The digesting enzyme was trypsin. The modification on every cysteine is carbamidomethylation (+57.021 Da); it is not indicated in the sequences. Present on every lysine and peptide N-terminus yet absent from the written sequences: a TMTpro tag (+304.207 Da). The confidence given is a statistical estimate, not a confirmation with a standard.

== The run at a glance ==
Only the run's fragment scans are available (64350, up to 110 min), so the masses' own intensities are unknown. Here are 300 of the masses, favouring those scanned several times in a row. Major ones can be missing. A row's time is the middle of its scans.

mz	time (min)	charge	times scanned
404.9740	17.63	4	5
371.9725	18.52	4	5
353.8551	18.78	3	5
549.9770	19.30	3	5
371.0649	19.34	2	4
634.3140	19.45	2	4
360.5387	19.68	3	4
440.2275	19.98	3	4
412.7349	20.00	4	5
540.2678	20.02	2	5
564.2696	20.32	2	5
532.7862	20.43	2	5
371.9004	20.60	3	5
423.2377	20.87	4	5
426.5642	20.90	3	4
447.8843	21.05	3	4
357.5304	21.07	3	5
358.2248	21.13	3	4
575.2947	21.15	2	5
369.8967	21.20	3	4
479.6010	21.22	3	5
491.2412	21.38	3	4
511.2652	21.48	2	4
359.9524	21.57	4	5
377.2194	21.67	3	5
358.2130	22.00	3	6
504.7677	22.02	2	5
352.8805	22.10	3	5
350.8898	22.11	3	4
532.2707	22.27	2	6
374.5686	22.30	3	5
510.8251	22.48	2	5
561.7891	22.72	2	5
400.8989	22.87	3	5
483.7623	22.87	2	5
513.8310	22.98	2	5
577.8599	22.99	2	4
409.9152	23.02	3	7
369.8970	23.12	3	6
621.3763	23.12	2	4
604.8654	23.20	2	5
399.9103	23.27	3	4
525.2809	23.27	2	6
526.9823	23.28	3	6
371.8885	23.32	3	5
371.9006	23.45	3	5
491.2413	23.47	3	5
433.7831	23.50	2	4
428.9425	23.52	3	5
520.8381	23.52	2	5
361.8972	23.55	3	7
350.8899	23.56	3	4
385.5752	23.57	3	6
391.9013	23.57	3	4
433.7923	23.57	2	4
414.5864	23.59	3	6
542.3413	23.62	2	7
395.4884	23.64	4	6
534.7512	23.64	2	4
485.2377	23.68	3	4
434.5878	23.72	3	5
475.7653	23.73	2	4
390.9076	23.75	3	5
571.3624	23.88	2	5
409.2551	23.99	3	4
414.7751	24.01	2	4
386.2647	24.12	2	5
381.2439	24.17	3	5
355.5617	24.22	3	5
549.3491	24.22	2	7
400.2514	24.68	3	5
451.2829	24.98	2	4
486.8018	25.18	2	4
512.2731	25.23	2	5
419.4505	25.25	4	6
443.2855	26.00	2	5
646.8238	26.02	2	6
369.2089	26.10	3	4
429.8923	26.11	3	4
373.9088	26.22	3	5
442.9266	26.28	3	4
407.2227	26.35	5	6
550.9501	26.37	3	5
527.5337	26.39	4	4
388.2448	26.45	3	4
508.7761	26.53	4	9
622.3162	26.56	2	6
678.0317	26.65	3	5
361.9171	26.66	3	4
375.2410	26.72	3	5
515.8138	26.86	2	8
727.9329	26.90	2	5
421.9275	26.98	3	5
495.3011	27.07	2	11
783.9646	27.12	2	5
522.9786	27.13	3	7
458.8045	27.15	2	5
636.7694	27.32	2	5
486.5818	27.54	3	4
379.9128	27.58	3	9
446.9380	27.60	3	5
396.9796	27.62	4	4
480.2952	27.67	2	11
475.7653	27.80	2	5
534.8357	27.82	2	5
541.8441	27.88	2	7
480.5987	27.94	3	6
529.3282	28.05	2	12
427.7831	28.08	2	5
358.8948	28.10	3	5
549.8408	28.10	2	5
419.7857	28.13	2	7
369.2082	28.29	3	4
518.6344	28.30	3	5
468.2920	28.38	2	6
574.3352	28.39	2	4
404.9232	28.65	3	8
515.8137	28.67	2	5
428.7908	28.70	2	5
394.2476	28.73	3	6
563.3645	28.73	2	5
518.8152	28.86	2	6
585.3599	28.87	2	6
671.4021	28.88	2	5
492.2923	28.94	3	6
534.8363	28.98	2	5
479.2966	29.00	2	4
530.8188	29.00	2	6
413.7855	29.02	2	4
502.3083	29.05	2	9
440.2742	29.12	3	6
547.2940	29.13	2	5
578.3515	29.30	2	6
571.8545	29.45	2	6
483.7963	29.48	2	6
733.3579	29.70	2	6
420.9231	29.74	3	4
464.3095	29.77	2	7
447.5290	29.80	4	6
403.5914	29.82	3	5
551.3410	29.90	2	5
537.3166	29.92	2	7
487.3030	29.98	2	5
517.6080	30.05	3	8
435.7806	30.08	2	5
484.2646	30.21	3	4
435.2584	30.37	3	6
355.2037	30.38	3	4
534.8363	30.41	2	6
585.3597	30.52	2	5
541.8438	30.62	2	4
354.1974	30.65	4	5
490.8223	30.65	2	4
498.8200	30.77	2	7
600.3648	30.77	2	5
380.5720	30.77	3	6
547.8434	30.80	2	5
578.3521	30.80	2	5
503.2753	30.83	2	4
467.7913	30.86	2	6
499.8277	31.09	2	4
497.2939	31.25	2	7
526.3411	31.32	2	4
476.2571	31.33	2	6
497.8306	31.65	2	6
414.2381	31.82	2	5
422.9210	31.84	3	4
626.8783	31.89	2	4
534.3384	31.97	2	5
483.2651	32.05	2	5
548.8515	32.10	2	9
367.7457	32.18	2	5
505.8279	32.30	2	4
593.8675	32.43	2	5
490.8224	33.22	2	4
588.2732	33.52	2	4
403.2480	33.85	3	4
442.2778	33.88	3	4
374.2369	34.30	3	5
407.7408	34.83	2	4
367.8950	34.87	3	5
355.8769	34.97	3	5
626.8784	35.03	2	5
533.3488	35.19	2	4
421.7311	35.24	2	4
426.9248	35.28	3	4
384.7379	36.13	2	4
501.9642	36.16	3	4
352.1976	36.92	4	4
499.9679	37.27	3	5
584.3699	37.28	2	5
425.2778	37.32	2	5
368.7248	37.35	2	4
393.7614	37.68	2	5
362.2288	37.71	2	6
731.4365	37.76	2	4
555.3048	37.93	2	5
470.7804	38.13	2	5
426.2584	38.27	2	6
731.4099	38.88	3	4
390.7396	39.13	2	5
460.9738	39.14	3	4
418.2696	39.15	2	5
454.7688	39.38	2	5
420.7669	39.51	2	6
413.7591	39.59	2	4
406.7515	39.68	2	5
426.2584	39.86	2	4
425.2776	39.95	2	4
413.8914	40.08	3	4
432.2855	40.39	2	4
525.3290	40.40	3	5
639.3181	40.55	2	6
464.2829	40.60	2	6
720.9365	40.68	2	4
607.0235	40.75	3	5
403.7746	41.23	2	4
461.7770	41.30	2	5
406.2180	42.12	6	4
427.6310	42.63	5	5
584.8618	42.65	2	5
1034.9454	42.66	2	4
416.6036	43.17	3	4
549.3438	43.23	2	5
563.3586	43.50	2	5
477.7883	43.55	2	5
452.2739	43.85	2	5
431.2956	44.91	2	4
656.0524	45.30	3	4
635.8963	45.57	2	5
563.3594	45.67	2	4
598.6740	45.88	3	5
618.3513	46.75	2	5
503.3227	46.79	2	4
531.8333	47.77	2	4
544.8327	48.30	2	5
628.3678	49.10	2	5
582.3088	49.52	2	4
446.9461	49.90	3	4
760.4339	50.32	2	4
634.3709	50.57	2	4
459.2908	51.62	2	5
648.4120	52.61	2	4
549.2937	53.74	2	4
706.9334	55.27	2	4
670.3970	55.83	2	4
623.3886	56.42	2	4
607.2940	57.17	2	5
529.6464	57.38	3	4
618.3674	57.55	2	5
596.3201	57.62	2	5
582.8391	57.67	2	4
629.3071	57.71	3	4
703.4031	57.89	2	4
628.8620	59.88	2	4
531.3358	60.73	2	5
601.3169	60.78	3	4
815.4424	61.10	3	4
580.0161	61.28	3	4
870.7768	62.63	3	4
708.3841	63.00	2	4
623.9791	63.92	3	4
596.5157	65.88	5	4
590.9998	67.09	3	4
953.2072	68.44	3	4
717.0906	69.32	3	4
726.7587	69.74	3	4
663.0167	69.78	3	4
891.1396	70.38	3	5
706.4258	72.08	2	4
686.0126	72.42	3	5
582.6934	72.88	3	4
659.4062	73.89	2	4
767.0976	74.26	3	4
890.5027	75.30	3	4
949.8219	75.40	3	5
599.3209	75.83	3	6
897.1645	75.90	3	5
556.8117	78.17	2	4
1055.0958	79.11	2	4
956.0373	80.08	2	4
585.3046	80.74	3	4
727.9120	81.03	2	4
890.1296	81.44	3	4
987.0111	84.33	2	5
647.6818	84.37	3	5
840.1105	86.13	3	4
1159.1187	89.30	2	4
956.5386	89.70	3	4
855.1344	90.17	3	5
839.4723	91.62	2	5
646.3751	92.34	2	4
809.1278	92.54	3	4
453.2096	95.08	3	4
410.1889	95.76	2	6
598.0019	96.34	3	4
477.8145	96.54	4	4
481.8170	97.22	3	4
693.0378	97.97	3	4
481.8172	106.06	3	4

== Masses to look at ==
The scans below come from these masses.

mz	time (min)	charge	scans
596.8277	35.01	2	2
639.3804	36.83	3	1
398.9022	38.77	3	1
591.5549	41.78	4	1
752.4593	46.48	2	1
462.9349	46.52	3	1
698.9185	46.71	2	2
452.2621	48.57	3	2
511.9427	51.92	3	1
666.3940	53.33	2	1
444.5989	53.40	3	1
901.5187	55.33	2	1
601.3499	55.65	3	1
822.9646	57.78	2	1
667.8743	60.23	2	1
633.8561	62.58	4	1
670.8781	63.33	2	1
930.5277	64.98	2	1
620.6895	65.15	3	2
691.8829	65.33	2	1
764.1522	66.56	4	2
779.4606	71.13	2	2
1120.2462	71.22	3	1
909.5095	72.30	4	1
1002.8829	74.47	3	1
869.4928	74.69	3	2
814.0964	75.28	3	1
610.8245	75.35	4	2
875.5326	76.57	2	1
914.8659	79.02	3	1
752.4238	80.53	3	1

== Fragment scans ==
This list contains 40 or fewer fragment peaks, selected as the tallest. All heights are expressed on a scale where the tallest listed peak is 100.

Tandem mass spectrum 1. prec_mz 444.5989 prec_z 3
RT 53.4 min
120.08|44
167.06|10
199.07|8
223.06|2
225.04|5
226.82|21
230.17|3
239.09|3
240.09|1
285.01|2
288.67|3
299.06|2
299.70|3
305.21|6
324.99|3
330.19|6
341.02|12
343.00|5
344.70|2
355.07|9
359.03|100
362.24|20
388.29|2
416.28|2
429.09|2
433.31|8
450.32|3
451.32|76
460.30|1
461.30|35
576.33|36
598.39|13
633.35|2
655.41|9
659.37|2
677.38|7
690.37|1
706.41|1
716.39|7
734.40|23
Putative peptide: GVDTGFK
Confidence in the match: 99%
Peak labels:
120.08,immonium F
299.70,y2++
305.21,tag ion
362.24,b1+
433.31,a2+
451.32,y1+
461.30,b2+
576.33,b3+
598.39,y2+
655.41,y3+
659.37,b4-H2O+
677.38,b4+
706.41,a5+
716.39,b5-H2O+
734.40,b5+

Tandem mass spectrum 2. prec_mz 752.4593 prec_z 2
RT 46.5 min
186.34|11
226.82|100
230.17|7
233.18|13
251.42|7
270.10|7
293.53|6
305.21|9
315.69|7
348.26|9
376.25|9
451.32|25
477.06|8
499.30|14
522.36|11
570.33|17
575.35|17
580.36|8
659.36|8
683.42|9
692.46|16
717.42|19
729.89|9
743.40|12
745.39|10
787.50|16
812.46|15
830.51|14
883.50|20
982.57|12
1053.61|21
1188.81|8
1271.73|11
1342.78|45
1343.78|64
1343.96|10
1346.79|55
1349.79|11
Putative peptide: GHALEAVAK
Confidence in the match: 99%
Peak labels:
305.21,tag ion
451.32,y1+
499.30,b2+
522.36,y2+
570.33,b3+
683.42,b4+
692.46,y4+
812.46,b5+
883.50,b6+
982.57,b7+
1053.61,b8+

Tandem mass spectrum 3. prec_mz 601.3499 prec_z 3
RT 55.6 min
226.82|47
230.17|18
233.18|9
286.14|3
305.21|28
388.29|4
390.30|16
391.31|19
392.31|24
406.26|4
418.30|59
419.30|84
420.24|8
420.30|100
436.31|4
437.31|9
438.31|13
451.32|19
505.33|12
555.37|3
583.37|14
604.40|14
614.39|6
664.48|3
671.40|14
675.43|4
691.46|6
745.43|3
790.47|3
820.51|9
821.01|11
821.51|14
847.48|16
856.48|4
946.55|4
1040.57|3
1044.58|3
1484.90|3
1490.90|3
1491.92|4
Putative peptide: TVVADGVGQGYK
Confidence in the match: 99%
Peak labels:
305.21,tag ion
406.26,b1+
451.32,y1+
505.33,b2+
604.40,b3+
614.39,y2+
671.40,y3+
675.43,b4+
790.47,b5+
847.48,b6+
856.48,y5+
946.55,b7+

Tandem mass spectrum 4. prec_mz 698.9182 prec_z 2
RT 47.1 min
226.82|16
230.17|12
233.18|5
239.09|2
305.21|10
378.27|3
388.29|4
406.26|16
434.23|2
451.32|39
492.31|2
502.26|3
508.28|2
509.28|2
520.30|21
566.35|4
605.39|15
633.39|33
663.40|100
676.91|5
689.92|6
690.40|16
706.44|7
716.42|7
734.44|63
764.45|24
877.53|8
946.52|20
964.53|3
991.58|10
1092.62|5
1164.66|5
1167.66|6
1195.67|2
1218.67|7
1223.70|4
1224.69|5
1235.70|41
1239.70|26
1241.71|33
Putative peptide: TNLTPDK
Confidence in the match: 99%
Peak labels:
305.21,tag ion
378.27,a1+
406.26,b1+
451.32,y1+
492.31,a2+
520.30,b2+
566.35,y2+
605.39,a3+
633.39,b3+
663.40,y3+
689.92,parent-H2O++
690.40,parent-NH3++
706.44,a4+
716.42,b4-H2O+
734.44,b4+
764.45,y4+
877.53,y5+
946.52,b6+
991.58,y6+

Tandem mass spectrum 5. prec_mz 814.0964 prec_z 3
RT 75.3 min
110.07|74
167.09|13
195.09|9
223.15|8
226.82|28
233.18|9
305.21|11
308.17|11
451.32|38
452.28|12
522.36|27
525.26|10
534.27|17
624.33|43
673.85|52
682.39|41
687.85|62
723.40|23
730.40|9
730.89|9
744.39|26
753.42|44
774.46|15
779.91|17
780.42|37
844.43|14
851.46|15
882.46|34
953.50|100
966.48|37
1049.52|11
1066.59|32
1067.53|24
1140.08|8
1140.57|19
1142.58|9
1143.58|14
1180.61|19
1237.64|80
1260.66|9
Putative peptide: FGDVGADTLGHIAEACAK
Confidence in the match: 99%
Peak labels:
110.07,immonium H
167.09,GH-CO internal
195.09,GH internal
305.21,tag ion
308.17,LGH internal
451.32,y1+
452.28,b1+
522.36,y2+
624.33,b3+
682.39,y3+
687.85,b11++
723.40,b4+
744.39,b12++
753.42,y4+
779.91,b13++
780.42,b5+
844.43,b14++
851.46,b6+
882.46,y5+
953.50,y6+
966.48,b7+
1049.52,b8-H2O+
1066.59,y7+
1067.53,b8+
1180.61,b9+
1237.64,b10+
1260.66,y9+

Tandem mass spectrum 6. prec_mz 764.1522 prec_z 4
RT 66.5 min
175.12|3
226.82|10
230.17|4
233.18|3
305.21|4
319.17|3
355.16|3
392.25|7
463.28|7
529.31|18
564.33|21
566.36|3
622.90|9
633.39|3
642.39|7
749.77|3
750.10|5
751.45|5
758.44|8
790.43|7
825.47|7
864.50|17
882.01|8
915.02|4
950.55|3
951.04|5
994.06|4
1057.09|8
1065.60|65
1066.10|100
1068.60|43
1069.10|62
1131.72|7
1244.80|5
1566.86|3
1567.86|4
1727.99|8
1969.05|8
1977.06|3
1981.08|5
Putative peptide: RTAGAN[+0.9840]VIEAEGVAYIGMRGLSPDGSR picked at isotope +1
Confidence in the match: 25%
Other possibilities: RTAGANVIEAEGVAYIGMRGLSPDGSR picked at isotope +2, 5%
Peak labels under the best match:
175.12,y1+
305.21,tag ion
319.17,y3+
633.39,b3+

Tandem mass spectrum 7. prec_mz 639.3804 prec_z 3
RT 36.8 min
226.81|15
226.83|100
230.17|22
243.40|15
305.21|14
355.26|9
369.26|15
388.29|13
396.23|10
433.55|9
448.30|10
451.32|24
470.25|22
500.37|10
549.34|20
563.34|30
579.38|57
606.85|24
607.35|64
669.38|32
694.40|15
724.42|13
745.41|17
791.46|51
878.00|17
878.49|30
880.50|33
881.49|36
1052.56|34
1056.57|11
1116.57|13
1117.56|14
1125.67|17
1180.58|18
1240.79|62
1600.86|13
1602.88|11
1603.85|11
Putative peptide: KGTTEPN[+0.9840]QK
Confidence in the match: 99%
Peak labels:
305.21,tag ion
369.26,b1++
396.23,y4++
448.30,b3++
451.32,y1+
563.34,b5++
579.38,y2+
669.38,b7++
694.40,y3+
791.46,y4+
1125.67,b5+

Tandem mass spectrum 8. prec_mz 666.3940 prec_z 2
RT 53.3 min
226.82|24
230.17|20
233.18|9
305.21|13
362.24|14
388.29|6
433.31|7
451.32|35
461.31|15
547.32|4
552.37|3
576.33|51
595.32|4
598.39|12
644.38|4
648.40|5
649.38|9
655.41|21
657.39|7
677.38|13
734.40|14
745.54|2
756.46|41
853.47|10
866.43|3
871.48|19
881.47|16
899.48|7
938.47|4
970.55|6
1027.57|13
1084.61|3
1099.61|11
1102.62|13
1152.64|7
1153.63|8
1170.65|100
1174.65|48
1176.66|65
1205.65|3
Same neutral mass as scan 1, at another charge and at about the same time. Recurring here: scan 1's b1+, b2+, b3+, b4+, b5+, y1+, y2+ and y3+.
Putative peptide: GVDTGFK
Confidence in the match: 99%
Peak labels:
305.21,tag ion
362.24,b1+
433.31,a2+
451.32,y1+
461.31,b2+
576.33,b3+
598.39,y2+
649.38,a4+
655.41,y3+
657.39,parent-H2O++
677.38,b4+
734.40,b5+
756.46,y4+
853.47,y5-H2O+
871.48,y5+
881.47,b6+
970.55,y6+

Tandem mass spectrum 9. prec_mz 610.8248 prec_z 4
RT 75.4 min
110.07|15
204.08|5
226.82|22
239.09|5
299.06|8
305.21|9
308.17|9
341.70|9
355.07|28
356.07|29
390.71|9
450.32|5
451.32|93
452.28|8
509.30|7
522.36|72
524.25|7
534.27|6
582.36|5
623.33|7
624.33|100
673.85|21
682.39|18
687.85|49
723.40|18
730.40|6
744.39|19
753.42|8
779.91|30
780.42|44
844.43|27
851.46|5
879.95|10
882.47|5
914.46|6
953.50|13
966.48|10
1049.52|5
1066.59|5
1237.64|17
The same neutral mass as scan 5, at another charge and at about the same time. Recurring here: that scan's b14++, y1+, y2+, y3+, y4+, y5+, y6+ and y7+.
Putative peptide: FGDVGADTLGHIAEACAK
Confidence in the match: 99%
Peak labels:
110.07,immonium H
305.21,tag ion
308.17,LGH internal
341.70,y3++
451.32,y1+
452.28,b1+
509.30,b2+
522.36,y2+
624.33,b3+
682.39,y3+
687.85,b11++
723.40,b4+
744.39,b12++
753.42,y4+
779.91,b13++
780.42,b5+
844.43,b14++
851.46,b6+
879.95,b15++
882.47,y5+
953.50,y6+
966.48,b7+
1049.52,b8-H2O+
1066.59,y7+
1237.64,b10+

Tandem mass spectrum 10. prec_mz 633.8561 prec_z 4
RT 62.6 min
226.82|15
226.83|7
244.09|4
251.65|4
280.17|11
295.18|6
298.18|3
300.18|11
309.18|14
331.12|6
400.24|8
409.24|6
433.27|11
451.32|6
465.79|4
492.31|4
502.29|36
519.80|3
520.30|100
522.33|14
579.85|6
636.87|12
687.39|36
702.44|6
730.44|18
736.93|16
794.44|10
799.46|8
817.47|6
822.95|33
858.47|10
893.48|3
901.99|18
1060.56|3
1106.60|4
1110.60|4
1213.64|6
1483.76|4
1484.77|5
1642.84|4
Putative peptide: GASPLSAGDVTNDLSHVRK
Confidence in the match: 99%
Peak labels:
244.09,AGD internal
280.17,SPL-H2O internal
298.18,SPL internal
331.12,TND internal
433.27,b2+
451.32,y1+
465.79,y5++
492.31,a3+
502.29,b3-H2O+
520.30,b3+
522.33,y6++
579.85,y7++
636.87,y8++
687.39,y9++
702.44,a5+
730.44,b5+
736.93,y10++
794.44,y11++
799.46,b6-H2O+
817.47,b6+
822.95,y12++
858.47,y13++
893.48,y14-NH3++
901.99,y14++
1060.56,b9+

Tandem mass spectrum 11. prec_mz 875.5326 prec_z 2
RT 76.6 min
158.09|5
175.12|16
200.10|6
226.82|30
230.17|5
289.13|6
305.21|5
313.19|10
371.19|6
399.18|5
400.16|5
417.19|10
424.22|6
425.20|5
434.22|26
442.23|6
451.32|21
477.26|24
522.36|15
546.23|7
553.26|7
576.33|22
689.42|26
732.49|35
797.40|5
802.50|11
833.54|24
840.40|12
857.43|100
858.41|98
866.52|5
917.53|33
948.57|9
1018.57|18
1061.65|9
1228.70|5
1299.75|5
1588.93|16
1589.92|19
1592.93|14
Putative peptide: GDVILDTPLAK
Confidence in the match: 99%
Peak labels:
305.21,tag ion
451.32,y1+
477.26,b2+
522.36,y2+
576.33,b3+
689.42,b4+
732.49,y4+
802.50,b5+
833.54,y5+
866.52,parent-H2O++
917.53,b6+
948.57,y6+
1018.57,b7+
1061.65,y7+
1228.70,b9+
1299.75,b10+

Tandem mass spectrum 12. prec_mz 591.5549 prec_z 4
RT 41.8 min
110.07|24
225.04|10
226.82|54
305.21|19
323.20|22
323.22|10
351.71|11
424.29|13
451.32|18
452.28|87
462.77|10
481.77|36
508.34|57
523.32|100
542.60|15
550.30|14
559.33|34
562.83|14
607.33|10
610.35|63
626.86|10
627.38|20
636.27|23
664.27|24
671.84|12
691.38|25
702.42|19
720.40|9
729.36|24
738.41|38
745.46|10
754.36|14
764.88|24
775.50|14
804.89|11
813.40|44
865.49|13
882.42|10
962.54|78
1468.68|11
Putative peptide: FASQPADENHPYGHGK
Confidence in the match: 99%
Peak labels:
110.07,immonium H
305.21,tag ion
323.20,y3++
351.71,y4++
424.29,a1+
451.32,y1+
452.28,b1+
481.77,y6++
508.34,y2+
523.32,b2+
542.60,y12+++
550.30,y7++
607.33,y8++
610.35,b3+
664.27,PADENH internal
671.84,y9++
702.42,y4+
720.40,b4-H2O+
729.36,y10++
738.41,b4+
764.88,y11++
804.89,y12-NH3++
813.40,y12++
865.49,y5+
962.54,y6+

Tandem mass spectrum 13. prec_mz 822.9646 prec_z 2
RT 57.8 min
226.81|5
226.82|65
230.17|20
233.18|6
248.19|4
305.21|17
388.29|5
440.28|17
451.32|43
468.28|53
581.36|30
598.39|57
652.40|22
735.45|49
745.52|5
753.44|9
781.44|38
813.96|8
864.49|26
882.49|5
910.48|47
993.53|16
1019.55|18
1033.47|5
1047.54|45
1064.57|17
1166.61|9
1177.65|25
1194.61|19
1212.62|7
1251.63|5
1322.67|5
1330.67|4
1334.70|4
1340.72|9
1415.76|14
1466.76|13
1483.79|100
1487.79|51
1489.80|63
Putative peptide: YLAEEHFK
Confidence in the match: 99%
Peak labels:
305.21,tag ion
440.28,a1+
451.32,y1+
468.28,b1+
581.36,b2+
598.39,y2+
652.40,b3+
735.45,y3+
753.44,a4+
781.44,b4+
813.96,parent-H2O++
864.49,y4+
882.49,a5+
910.48,b5+
993.53,y5+
1019.55,a6+
1047.54,b6+
1064.57,y6+
1166.61,a7+
1177.65,y7+
1194.61,b7+

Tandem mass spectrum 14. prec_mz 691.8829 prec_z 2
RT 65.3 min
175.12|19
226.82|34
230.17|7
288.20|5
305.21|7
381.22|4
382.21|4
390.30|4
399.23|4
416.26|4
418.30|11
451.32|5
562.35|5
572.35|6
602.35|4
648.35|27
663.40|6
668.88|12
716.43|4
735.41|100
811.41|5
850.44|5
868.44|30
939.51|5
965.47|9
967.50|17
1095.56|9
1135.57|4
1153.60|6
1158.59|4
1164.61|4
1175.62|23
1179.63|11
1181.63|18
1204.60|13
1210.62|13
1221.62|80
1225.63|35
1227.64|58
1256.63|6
Putative peptide: LS[+27.9949]DYGVQLR
Confidence in the match: 90%
Peak labels:
175.12,y1+
288.20,y2+
305.21,tag ion
390.30,a1+
399.23,y3-NH3+
416.26,y3+
418.30,b1+
572.35,y5+
648.35,b3+
735.41,y6+
811.41,b4+
850.44,y7+
868.44,b5+
939.51,a6+
965.47,y8+
967.50,b6+
1095.56,b7+

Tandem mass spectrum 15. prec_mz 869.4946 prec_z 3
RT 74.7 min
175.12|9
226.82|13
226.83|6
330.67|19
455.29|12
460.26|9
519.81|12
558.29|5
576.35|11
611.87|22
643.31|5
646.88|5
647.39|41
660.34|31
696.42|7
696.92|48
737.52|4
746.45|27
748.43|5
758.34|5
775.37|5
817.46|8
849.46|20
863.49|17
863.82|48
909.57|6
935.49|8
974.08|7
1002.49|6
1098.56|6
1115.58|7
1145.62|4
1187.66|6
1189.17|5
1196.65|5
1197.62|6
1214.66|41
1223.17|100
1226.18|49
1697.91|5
Putative peptide: KGDEIAAVVLQVDAERER
Confidence in the match: 99%
Peak labels:
175.12,y1+
330.67,y5++
455.29,b3++
460.26,y3+
519.81,b4++
558.29,y9++
576.35,b5++
611.87,b6++
643.31,y5-NH3+
647.39,b7++
660.34,y5+
696.92,b8++
737.52,b1+
746.45,b9++
758.34,y6-NH3+
775.37,y6+
849.46,y15++
863.49,parent-H2O+++
863.82,parent-NH3+++
909.57,b3+
935.49,y17++
974.08,b13++
1002.49,y8+
1098.56,y9-NH3+
1115.58,y9+
1197.62,y10-NH3+
1214.66,y10+
1697.91,y15+

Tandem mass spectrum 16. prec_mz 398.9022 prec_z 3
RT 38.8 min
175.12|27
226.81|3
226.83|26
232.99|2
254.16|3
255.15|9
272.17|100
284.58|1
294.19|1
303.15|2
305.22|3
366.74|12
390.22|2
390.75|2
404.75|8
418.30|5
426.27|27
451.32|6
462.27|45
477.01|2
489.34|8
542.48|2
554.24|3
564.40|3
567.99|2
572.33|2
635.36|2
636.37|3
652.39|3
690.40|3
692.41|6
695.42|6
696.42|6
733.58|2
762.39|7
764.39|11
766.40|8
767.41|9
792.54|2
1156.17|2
Putative peptide: LAYRDPR
Confidence in the match: 95%
Peak labels:
175.12,y1+
254.16,y2-H2O+
255.15,y2-NH3+
272.17,y2+
305.22,tag ion
404.75,b4++
418.30,b1+
462.27,b5++
489.34,b2+
652.39,b3+

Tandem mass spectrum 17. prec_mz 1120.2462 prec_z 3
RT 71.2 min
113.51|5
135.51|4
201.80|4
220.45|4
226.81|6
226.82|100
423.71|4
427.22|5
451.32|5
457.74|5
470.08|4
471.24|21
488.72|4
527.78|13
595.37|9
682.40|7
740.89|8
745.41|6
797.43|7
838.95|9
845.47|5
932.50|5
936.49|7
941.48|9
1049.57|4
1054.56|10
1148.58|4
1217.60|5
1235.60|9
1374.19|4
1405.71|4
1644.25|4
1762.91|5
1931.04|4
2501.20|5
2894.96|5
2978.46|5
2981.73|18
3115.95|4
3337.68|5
Putative peptide: QAQDGHLPTLDLTASTGISDTSYSGSK
Confidence in the match: 90%
Peak labels:
427.22,PTLD internal
451.32,y1+
457.74,y6-H2O++
471.24,b6++
527.78,b7++
595.37,y3+
682.40,y4+
740.89,b11++
797.43,b12++
838.95,b13-H2O++
845.47,y5+
932.50,y6+
941.48,b6+
1054.56,b7+
1148.58,y8+
1217.60,y9-H2O+
1235.60,y9+
1374.19,b24-NH3++
1405.71,y11+

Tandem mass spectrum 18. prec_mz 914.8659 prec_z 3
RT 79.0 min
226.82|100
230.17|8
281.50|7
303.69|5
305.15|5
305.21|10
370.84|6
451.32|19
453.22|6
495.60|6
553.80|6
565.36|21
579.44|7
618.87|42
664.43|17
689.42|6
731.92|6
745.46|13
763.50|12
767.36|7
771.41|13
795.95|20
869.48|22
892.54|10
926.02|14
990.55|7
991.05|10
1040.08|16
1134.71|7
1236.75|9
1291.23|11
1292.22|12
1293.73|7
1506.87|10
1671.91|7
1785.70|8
Putative peptide: AAIEKDPEQFIEVVNK
Confidence in the match: 99%
Peak labels:
305.21,tag ion
451.32,y1+
565.36,y2+
618.87,b6++
664.43,y3+
689.42,b4+
731.92,b8++
763.50,y4+
795.95,b9++
869.48,b10++
892.54,y5+
926.02,b11++
990.55,b12++
991.05,b12++ iso1
1040.08,b13++
1236.75,b6+
1506.87,y10+

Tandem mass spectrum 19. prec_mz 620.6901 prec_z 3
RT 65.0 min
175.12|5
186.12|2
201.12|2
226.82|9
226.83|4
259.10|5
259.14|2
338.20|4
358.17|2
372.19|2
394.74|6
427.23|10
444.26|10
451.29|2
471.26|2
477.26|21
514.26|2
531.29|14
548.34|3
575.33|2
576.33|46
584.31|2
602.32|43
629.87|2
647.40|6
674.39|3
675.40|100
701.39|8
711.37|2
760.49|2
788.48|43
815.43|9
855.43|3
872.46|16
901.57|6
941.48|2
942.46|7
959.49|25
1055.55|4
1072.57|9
Putative peptide: GDVVILSGNVASPATR
Confidence in the match: 99%
Peak labels:
175.12,y1+
201.12,LS internal
259.10,SGN internal
259.14,y2-NH3+
358.17,SGNV internal
372.19,LSGN internal
427.23,y4-NH3+
444.26,y4+
477.26,b2+
514.26,y5-NH3+
531.29,y5+
548.34,a3+
576.33,b3+
584.31,y6-H2O+
602.32,y6+
647.40,a4+
675.40,b4+
701.39,y7+
760.49,a5+
788.48,b5+
815.43,y8+
855.43,y9-NH3+
872.46,y9+
901.57,b6+
941.48,y10-H2O+
942.46,y10-NH3+
959.49,y10+
1055.55,y11-NH3+
1072.57,y11+

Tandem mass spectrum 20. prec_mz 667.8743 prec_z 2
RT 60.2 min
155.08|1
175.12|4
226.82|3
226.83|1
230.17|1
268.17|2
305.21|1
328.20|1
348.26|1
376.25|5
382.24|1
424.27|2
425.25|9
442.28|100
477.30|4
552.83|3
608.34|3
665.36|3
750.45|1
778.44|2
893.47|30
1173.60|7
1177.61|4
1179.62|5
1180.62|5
Putative peptide: ATMGLDPGLR
Confidence in the match: 99%
Peak labels:
155.08,PG internal
175.12,y1+
268.17,PGL internal
305.21,tag ion
328.20,y3-NH3+
348.26,a1+
376.25,b1+
424.27,y4-H2O+
425.25,y4-NH3+
442.28,y4+
477.30,b2+
608.34,b3+
665.36,b4+
750.45,a5+
778.44,b5+
893.47,b6+

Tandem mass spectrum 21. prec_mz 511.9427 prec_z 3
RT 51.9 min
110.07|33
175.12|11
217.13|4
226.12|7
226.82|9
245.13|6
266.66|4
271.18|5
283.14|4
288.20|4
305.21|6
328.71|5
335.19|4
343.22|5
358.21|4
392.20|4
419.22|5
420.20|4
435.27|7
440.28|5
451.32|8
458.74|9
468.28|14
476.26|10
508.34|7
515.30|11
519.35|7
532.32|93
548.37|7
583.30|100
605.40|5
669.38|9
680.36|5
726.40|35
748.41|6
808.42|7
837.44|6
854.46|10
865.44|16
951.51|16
Putative peptide: YDPQGHPFLR
Confidence in the match: 99%
Peak labels:
110.07,immonium H
175.12,y1+
217.13,PF-CO internal
226.12,PQ internal
245.13,PF internal
266.66,y4++
271.18,y2-NH3+
283.14,PQG internal
288.20,y2+
305.21,tag ion
335.19,y5++
358.21,PFL internal
419.22,y7-NH3++
420.20,PQGH internal
435.27,y3+
440.28,a1+
468.28,b1+
476.26,y8++
515.30,y4-NH3+
532.32,y4+
583.30,b2+
669.38,y5+
680.36,b3+
726.40,y6+
808.42,b4+
837.44,y7-NH3+
854.46,y7+
865.44,b5+
951.51,y8+

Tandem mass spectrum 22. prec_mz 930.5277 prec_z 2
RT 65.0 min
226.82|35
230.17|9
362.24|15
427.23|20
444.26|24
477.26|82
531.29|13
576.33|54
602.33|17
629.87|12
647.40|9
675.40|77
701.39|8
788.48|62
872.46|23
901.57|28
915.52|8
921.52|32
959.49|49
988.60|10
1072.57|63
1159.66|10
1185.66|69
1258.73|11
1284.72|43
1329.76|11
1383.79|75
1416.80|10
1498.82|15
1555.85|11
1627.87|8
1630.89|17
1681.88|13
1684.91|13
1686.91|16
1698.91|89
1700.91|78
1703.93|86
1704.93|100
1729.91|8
The same neutral mass as scan 19, in a different charge state and at about the same time. Shared peaks include that scan's b6+, y4+, y5+, y6+, y7+, y9+, y10+ and y11+.
Putative peptide: GDVVILSGNVASPATR
Confidence in the match: 99%
Peak labels:
362.24,b1+
427.23,y4-NH3+
444.26,y4+
477.26,b2+
531.29,y5+
576.33,b3+
602.33,y6+
647.40,a4+
675.40,b4+
701.39,y7+
788.48,b5+
872.46,y9+
901.57,b6+
921.52,parent-H2O++
959.49,y10+
988.60,b7+
1072.57,y11+
1159.66,b9+
1185.66,y12+
1258.73,b10+
1284.72,y13+
1329.76,b11+
1383.79,y14+
1416.80,b12+
1498.82,y15+

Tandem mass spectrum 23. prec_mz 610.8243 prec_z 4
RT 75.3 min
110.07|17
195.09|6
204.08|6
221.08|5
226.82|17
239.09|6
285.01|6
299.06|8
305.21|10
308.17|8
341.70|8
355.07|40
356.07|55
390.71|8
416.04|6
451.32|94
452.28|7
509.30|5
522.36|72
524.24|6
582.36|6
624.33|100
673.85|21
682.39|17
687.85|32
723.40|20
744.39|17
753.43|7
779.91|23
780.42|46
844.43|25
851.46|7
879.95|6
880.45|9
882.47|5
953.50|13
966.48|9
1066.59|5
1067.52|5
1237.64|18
Same neutral mass as scan 5, in a different charge state and at about the same time. Recurring here: scan 5's b14++, y1+, y2+, y3+, y4+, y5+, y6+ and y7+.
Putative peptide: FGDVGADTLGHIAEACAK
Confidence in the match: 99%
Peak labels:
110.07,immonium H
195.09,GH internal
305.21,tag ion
308.17,LGH internal
341.70,y3++
451.32,y1+
452.28,b1+
509.30,b2+
522.36,y2+
624.33,b3+
682.39,y3+
687.85,b11++
723.40,b4+
744.39,b12++
753.43,y4+
779.91,b13++
780.42,b5+
844.43,b14++
851.46,b6+
879.95,b15++
880.45,b15++ iso1
882.47,y5+
953.50,y6+
966.48,b7+
1066.59,y7+
1237.64,b10+

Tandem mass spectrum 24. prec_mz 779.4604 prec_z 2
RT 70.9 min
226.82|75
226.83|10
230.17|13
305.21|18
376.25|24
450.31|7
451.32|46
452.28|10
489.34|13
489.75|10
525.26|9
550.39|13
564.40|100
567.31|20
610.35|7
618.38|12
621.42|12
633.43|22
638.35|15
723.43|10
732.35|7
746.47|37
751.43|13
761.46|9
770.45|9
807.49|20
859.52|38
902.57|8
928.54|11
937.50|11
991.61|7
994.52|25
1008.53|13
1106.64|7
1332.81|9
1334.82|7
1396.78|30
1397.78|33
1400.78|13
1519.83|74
Putative peptide: FEGAVEGLK
Confidence in the match: 65%
Peak labels:
305.21,tag ion
451.32,y1+
452.28,b1+
564.40,y2+
610.35,a3+
621.42,y3+
638.35,b3+
770.45,parent-H2O++
902.57,y6-H2O+
937.50,b6+
994.52,b7+
1106.64,y8+

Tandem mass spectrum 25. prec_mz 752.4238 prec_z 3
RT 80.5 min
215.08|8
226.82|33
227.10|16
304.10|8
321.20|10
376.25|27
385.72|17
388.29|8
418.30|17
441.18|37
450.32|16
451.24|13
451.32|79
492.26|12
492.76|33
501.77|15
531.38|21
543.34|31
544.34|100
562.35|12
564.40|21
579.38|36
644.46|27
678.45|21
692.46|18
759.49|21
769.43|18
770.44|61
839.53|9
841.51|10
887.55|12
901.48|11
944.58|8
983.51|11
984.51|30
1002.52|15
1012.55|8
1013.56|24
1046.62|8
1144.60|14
Putative peptide: APAPELTAMLDYNLK
Confidence in the match: 98%
Peak labels:
376.25,b1+
451.32,y1+
544.34,b3+
564.40,y2+
678.45,y3+
770.44,b5+
841.51,y4+

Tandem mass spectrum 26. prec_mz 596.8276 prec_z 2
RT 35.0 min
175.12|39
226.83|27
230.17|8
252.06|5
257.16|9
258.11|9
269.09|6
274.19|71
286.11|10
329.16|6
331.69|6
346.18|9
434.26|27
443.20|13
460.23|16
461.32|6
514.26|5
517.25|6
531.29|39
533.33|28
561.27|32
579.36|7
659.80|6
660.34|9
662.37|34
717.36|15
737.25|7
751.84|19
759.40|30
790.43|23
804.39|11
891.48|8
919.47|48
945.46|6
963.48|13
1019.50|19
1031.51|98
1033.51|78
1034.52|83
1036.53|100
Putative peptide: EVEQEVR
Confidence in the match: 99%
Peak labels:
175.12,y1+
257.16,y2-NH3+
274.19,y2+
434.26,b1+
514.26,y4-NH3+
531.29,y4+
533.33,b2+
662.37,b3+
759.40,y6+
790.43,b4+
891.48,a5+
919.47,b5+

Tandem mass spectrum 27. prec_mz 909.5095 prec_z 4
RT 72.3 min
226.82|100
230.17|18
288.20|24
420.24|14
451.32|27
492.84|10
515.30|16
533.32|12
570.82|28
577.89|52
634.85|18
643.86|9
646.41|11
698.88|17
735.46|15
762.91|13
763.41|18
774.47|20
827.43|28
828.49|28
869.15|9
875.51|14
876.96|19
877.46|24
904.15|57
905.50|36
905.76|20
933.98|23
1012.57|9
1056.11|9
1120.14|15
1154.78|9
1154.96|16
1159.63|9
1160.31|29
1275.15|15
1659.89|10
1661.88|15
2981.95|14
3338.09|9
Putative peptide: DLLQTHQQQQEVNIGESLDGITKK
Confidence in the match: 99%
Peak labels:
420.24,b1+
451.32,y1+
492.84,y3++
533.32,b2+
570.82,b7++
577.89,y5++
634.85,b8++
646.41,b3+
698.88,b9++
735.46,y8++
762.91,b10++
763.41,b10++ iso1
774.47,b4+
827.43,b11++
828.49,y10++
875.51,b5+
876.96,b12++
877.46,b12++ iso1
933.98,b13++
1012.57,b6+
1056.11,y14++
1120.14,y15++
1154.78,y5+

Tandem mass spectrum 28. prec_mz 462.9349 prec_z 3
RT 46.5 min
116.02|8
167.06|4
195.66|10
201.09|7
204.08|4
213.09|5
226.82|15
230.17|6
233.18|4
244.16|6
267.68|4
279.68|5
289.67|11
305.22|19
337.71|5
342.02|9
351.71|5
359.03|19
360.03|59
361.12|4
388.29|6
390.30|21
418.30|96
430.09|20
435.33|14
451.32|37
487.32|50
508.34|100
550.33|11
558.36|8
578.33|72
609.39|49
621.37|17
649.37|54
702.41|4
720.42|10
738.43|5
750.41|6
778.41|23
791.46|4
Putative peptide: ICAETGK
Confidence in the match: 99%
Peak labels:
201.09,AE internal
305.22,tag ion
361.12,CAE internal
390.30,a1+
418.30,b1+
451.32,y1+
508.34,y2+
550.33,a2+
578.33,b2+
609.39,y3+
621.37,a3+
649.37,b3+
720.42,y4-H2O+
738.43,y4+
750.41,a4+
778.41,b4+
791.46,y5-H2O+

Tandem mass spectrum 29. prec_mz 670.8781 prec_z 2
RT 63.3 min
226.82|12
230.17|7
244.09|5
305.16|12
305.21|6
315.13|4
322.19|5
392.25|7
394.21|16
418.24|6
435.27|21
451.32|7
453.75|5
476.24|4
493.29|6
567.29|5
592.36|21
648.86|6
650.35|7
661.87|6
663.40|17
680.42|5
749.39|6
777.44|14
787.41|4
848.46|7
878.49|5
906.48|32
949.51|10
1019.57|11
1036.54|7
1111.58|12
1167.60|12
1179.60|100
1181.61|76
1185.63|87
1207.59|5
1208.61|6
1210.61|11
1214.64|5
Putative peptide: STVANEIFR
Confidence in the match: 99%
Peak labels:
305.16,y2-NH3+
305.21,tag ion
315.13,ANE internal
322.19,y2+
392.25,b1+
418.24,y3-NH3+
435.27,y3+
493.29,b2+
592.36,b3+
661.87,parent-H2O++
663.40,b4+
777.44,b5+
848.46,y7+
878.49,a6+
906.48,b6+
949.51,y8+
1019.57,b7+

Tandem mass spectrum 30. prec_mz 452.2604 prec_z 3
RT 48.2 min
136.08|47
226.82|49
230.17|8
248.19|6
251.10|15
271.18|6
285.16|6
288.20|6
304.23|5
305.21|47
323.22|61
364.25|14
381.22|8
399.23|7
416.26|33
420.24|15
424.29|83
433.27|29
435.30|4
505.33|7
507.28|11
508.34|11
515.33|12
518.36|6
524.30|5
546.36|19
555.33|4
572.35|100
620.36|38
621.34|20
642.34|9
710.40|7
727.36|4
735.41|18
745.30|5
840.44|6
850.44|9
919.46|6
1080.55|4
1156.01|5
Compared with scan 14, the neutral mass is about 27.99 Da lighter. The peaks in common include that scan's y2+, y3+, y5+, y6+ and y7+. Shifted by that mass: that scan's b3+ to 620.36, b5+ to 840.44.
Putative peptide: LSDYGVQLR
Confidence in the match: 99%
Peak labels:
136.08,immonium Y
271.18,y2-NH3+
285.16,GVQ internal
288.20,y2+
305.21,tag ion
399.23,y3-NH3+
416.26,y3+
505.33,b2+
515.33,y4+
555.33,y5-NH3+
572.35,y5+
620.36,b3+
735.41,y6+
840.44,b5+
850.44,y7+
919.46,y8-H2O+

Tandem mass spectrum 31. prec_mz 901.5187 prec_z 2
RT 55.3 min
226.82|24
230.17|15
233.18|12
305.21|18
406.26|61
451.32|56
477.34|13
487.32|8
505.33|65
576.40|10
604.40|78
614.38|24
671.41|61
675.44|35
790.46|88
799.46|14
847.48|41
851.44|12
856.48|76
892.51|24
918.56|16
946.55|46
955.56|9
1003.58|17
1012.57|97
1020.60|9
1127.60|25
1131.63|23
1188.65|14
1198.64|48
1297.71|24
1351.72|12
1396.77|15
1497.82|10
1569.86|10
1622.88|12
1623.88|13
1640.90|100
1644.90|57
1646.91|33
The same neutral mass as scan 3, in a different charge state and at about the same time. Recurring here: that scan's b4+, b5+, b6+, b7+, y1+, y2+, y3+ and y5+.
Putative peptide: TVVADGVGQGYK
Confidence in the match: 99%
Peak labels:
305.21,tag ion
406.26,b1+
451.32,y1+
477.34,a2+
487.32,b2-H2O+
505.33,b2+
576.40,a3+
604.40,b3+
614.38,y2+
671.41,y3+
675.44,b4+
790.46,b5+
799.46,y4+
847.48,b6+
856.48,y5+
892.51,parent-H2O++
918.56,a7+
946.55,b7+
955.56,y6+
1003.58,b8+
1012.57,y7+
1127.60,y8+
1131.63,b9+
1188.65,b10+
1198.64,y9+
1297.71,y10+
1351.72,b11+
1396.77,y11+

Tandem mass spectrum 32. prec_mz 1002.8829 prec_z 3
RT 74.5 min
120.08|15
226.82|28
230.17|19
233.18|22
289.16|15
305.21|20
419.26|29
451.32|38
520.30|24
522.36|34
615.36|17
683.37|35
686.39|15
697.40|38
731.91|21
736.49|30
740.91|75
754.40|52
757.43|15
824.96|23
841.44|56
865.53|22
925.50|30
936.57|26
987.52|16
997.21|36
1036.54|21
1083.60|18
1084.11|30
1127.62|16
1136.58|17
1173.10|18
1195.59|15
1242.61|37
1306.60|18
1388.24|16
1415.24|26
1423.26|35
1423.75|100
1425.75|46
Putative peptide: NTYASPEQWQEKAETLAK
Confidence in the match: 99%
Peak labels:
305.21,tag ion
419.26,b1+
451.32,y1+
520.30,b2+
522.36,y2+
683.37,b3+
736.49,y4+
754.40,b4+
841.44,b5+
865.53,y5+
936.57,y6+
997.21,parent-NH3+++
1083.60,y13++
1084.11,y13++ iso1
1195.59,b8+

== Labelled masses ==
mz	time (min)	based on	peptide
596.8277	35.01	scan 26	EVEQEVR
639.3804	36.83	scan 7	KGTTEPN[+0.9840]QK
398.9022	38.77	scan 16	LAYRDPR
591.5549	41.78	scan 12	FASQPADENHPYGHGK
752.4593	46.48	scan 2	GHALEAVAK
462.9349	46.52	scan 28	ICAETGK
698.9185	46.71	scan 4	TNLTPDK
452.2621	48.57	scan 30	LSDYGVQLR
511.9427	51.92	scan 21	YDPQGHPFLR
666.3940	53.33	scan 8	GVDTGFK
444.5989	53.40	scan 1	GVDTGFK
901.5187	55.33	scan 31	TVVADGVGQGYK
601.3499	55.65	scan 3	TVVADGVGQGYK
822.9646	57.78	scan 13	YLAEEHFK
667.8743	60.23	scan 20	ATMGLDPGLR
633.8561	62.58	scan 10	GASPLSAGDVTNDLSHVRK
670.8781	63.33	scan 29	STVANEIFR
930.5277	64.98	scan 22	GDVVILSGNVASPATR
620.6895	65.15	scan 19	GDVVILSGNVASPATR
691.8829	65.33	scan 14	LS[+27.9949]DYGVQLR
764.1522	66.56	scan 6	RTAGAN[+0.9840]VIEAEGVAYIGMRGLSPDGSR picked at isotope +1 (only a guess)
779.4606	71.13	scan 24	FEGAVEGLK (uncertain)
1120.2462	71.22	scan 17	QAQDGHLPTLDLTASTGISDTSYSGSK
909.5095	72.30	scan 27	DLLQTHQQQQEVNIGESLDGITKK
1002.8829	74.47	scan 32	NTYASPEQWQEKAETLAK
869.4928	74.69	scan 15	KGDEIAAVVLQVDAERER
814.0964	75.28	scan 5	FGDVGADTLGHIAEACAK
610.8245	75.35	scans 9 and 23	FGDVGADTLGHIAEACAK
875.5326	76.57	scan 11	GDVILDTPLAK
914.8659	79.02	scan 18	AAIEKDPEQFIEVVNK
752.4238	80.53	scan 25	APAPELTAMLDYNLK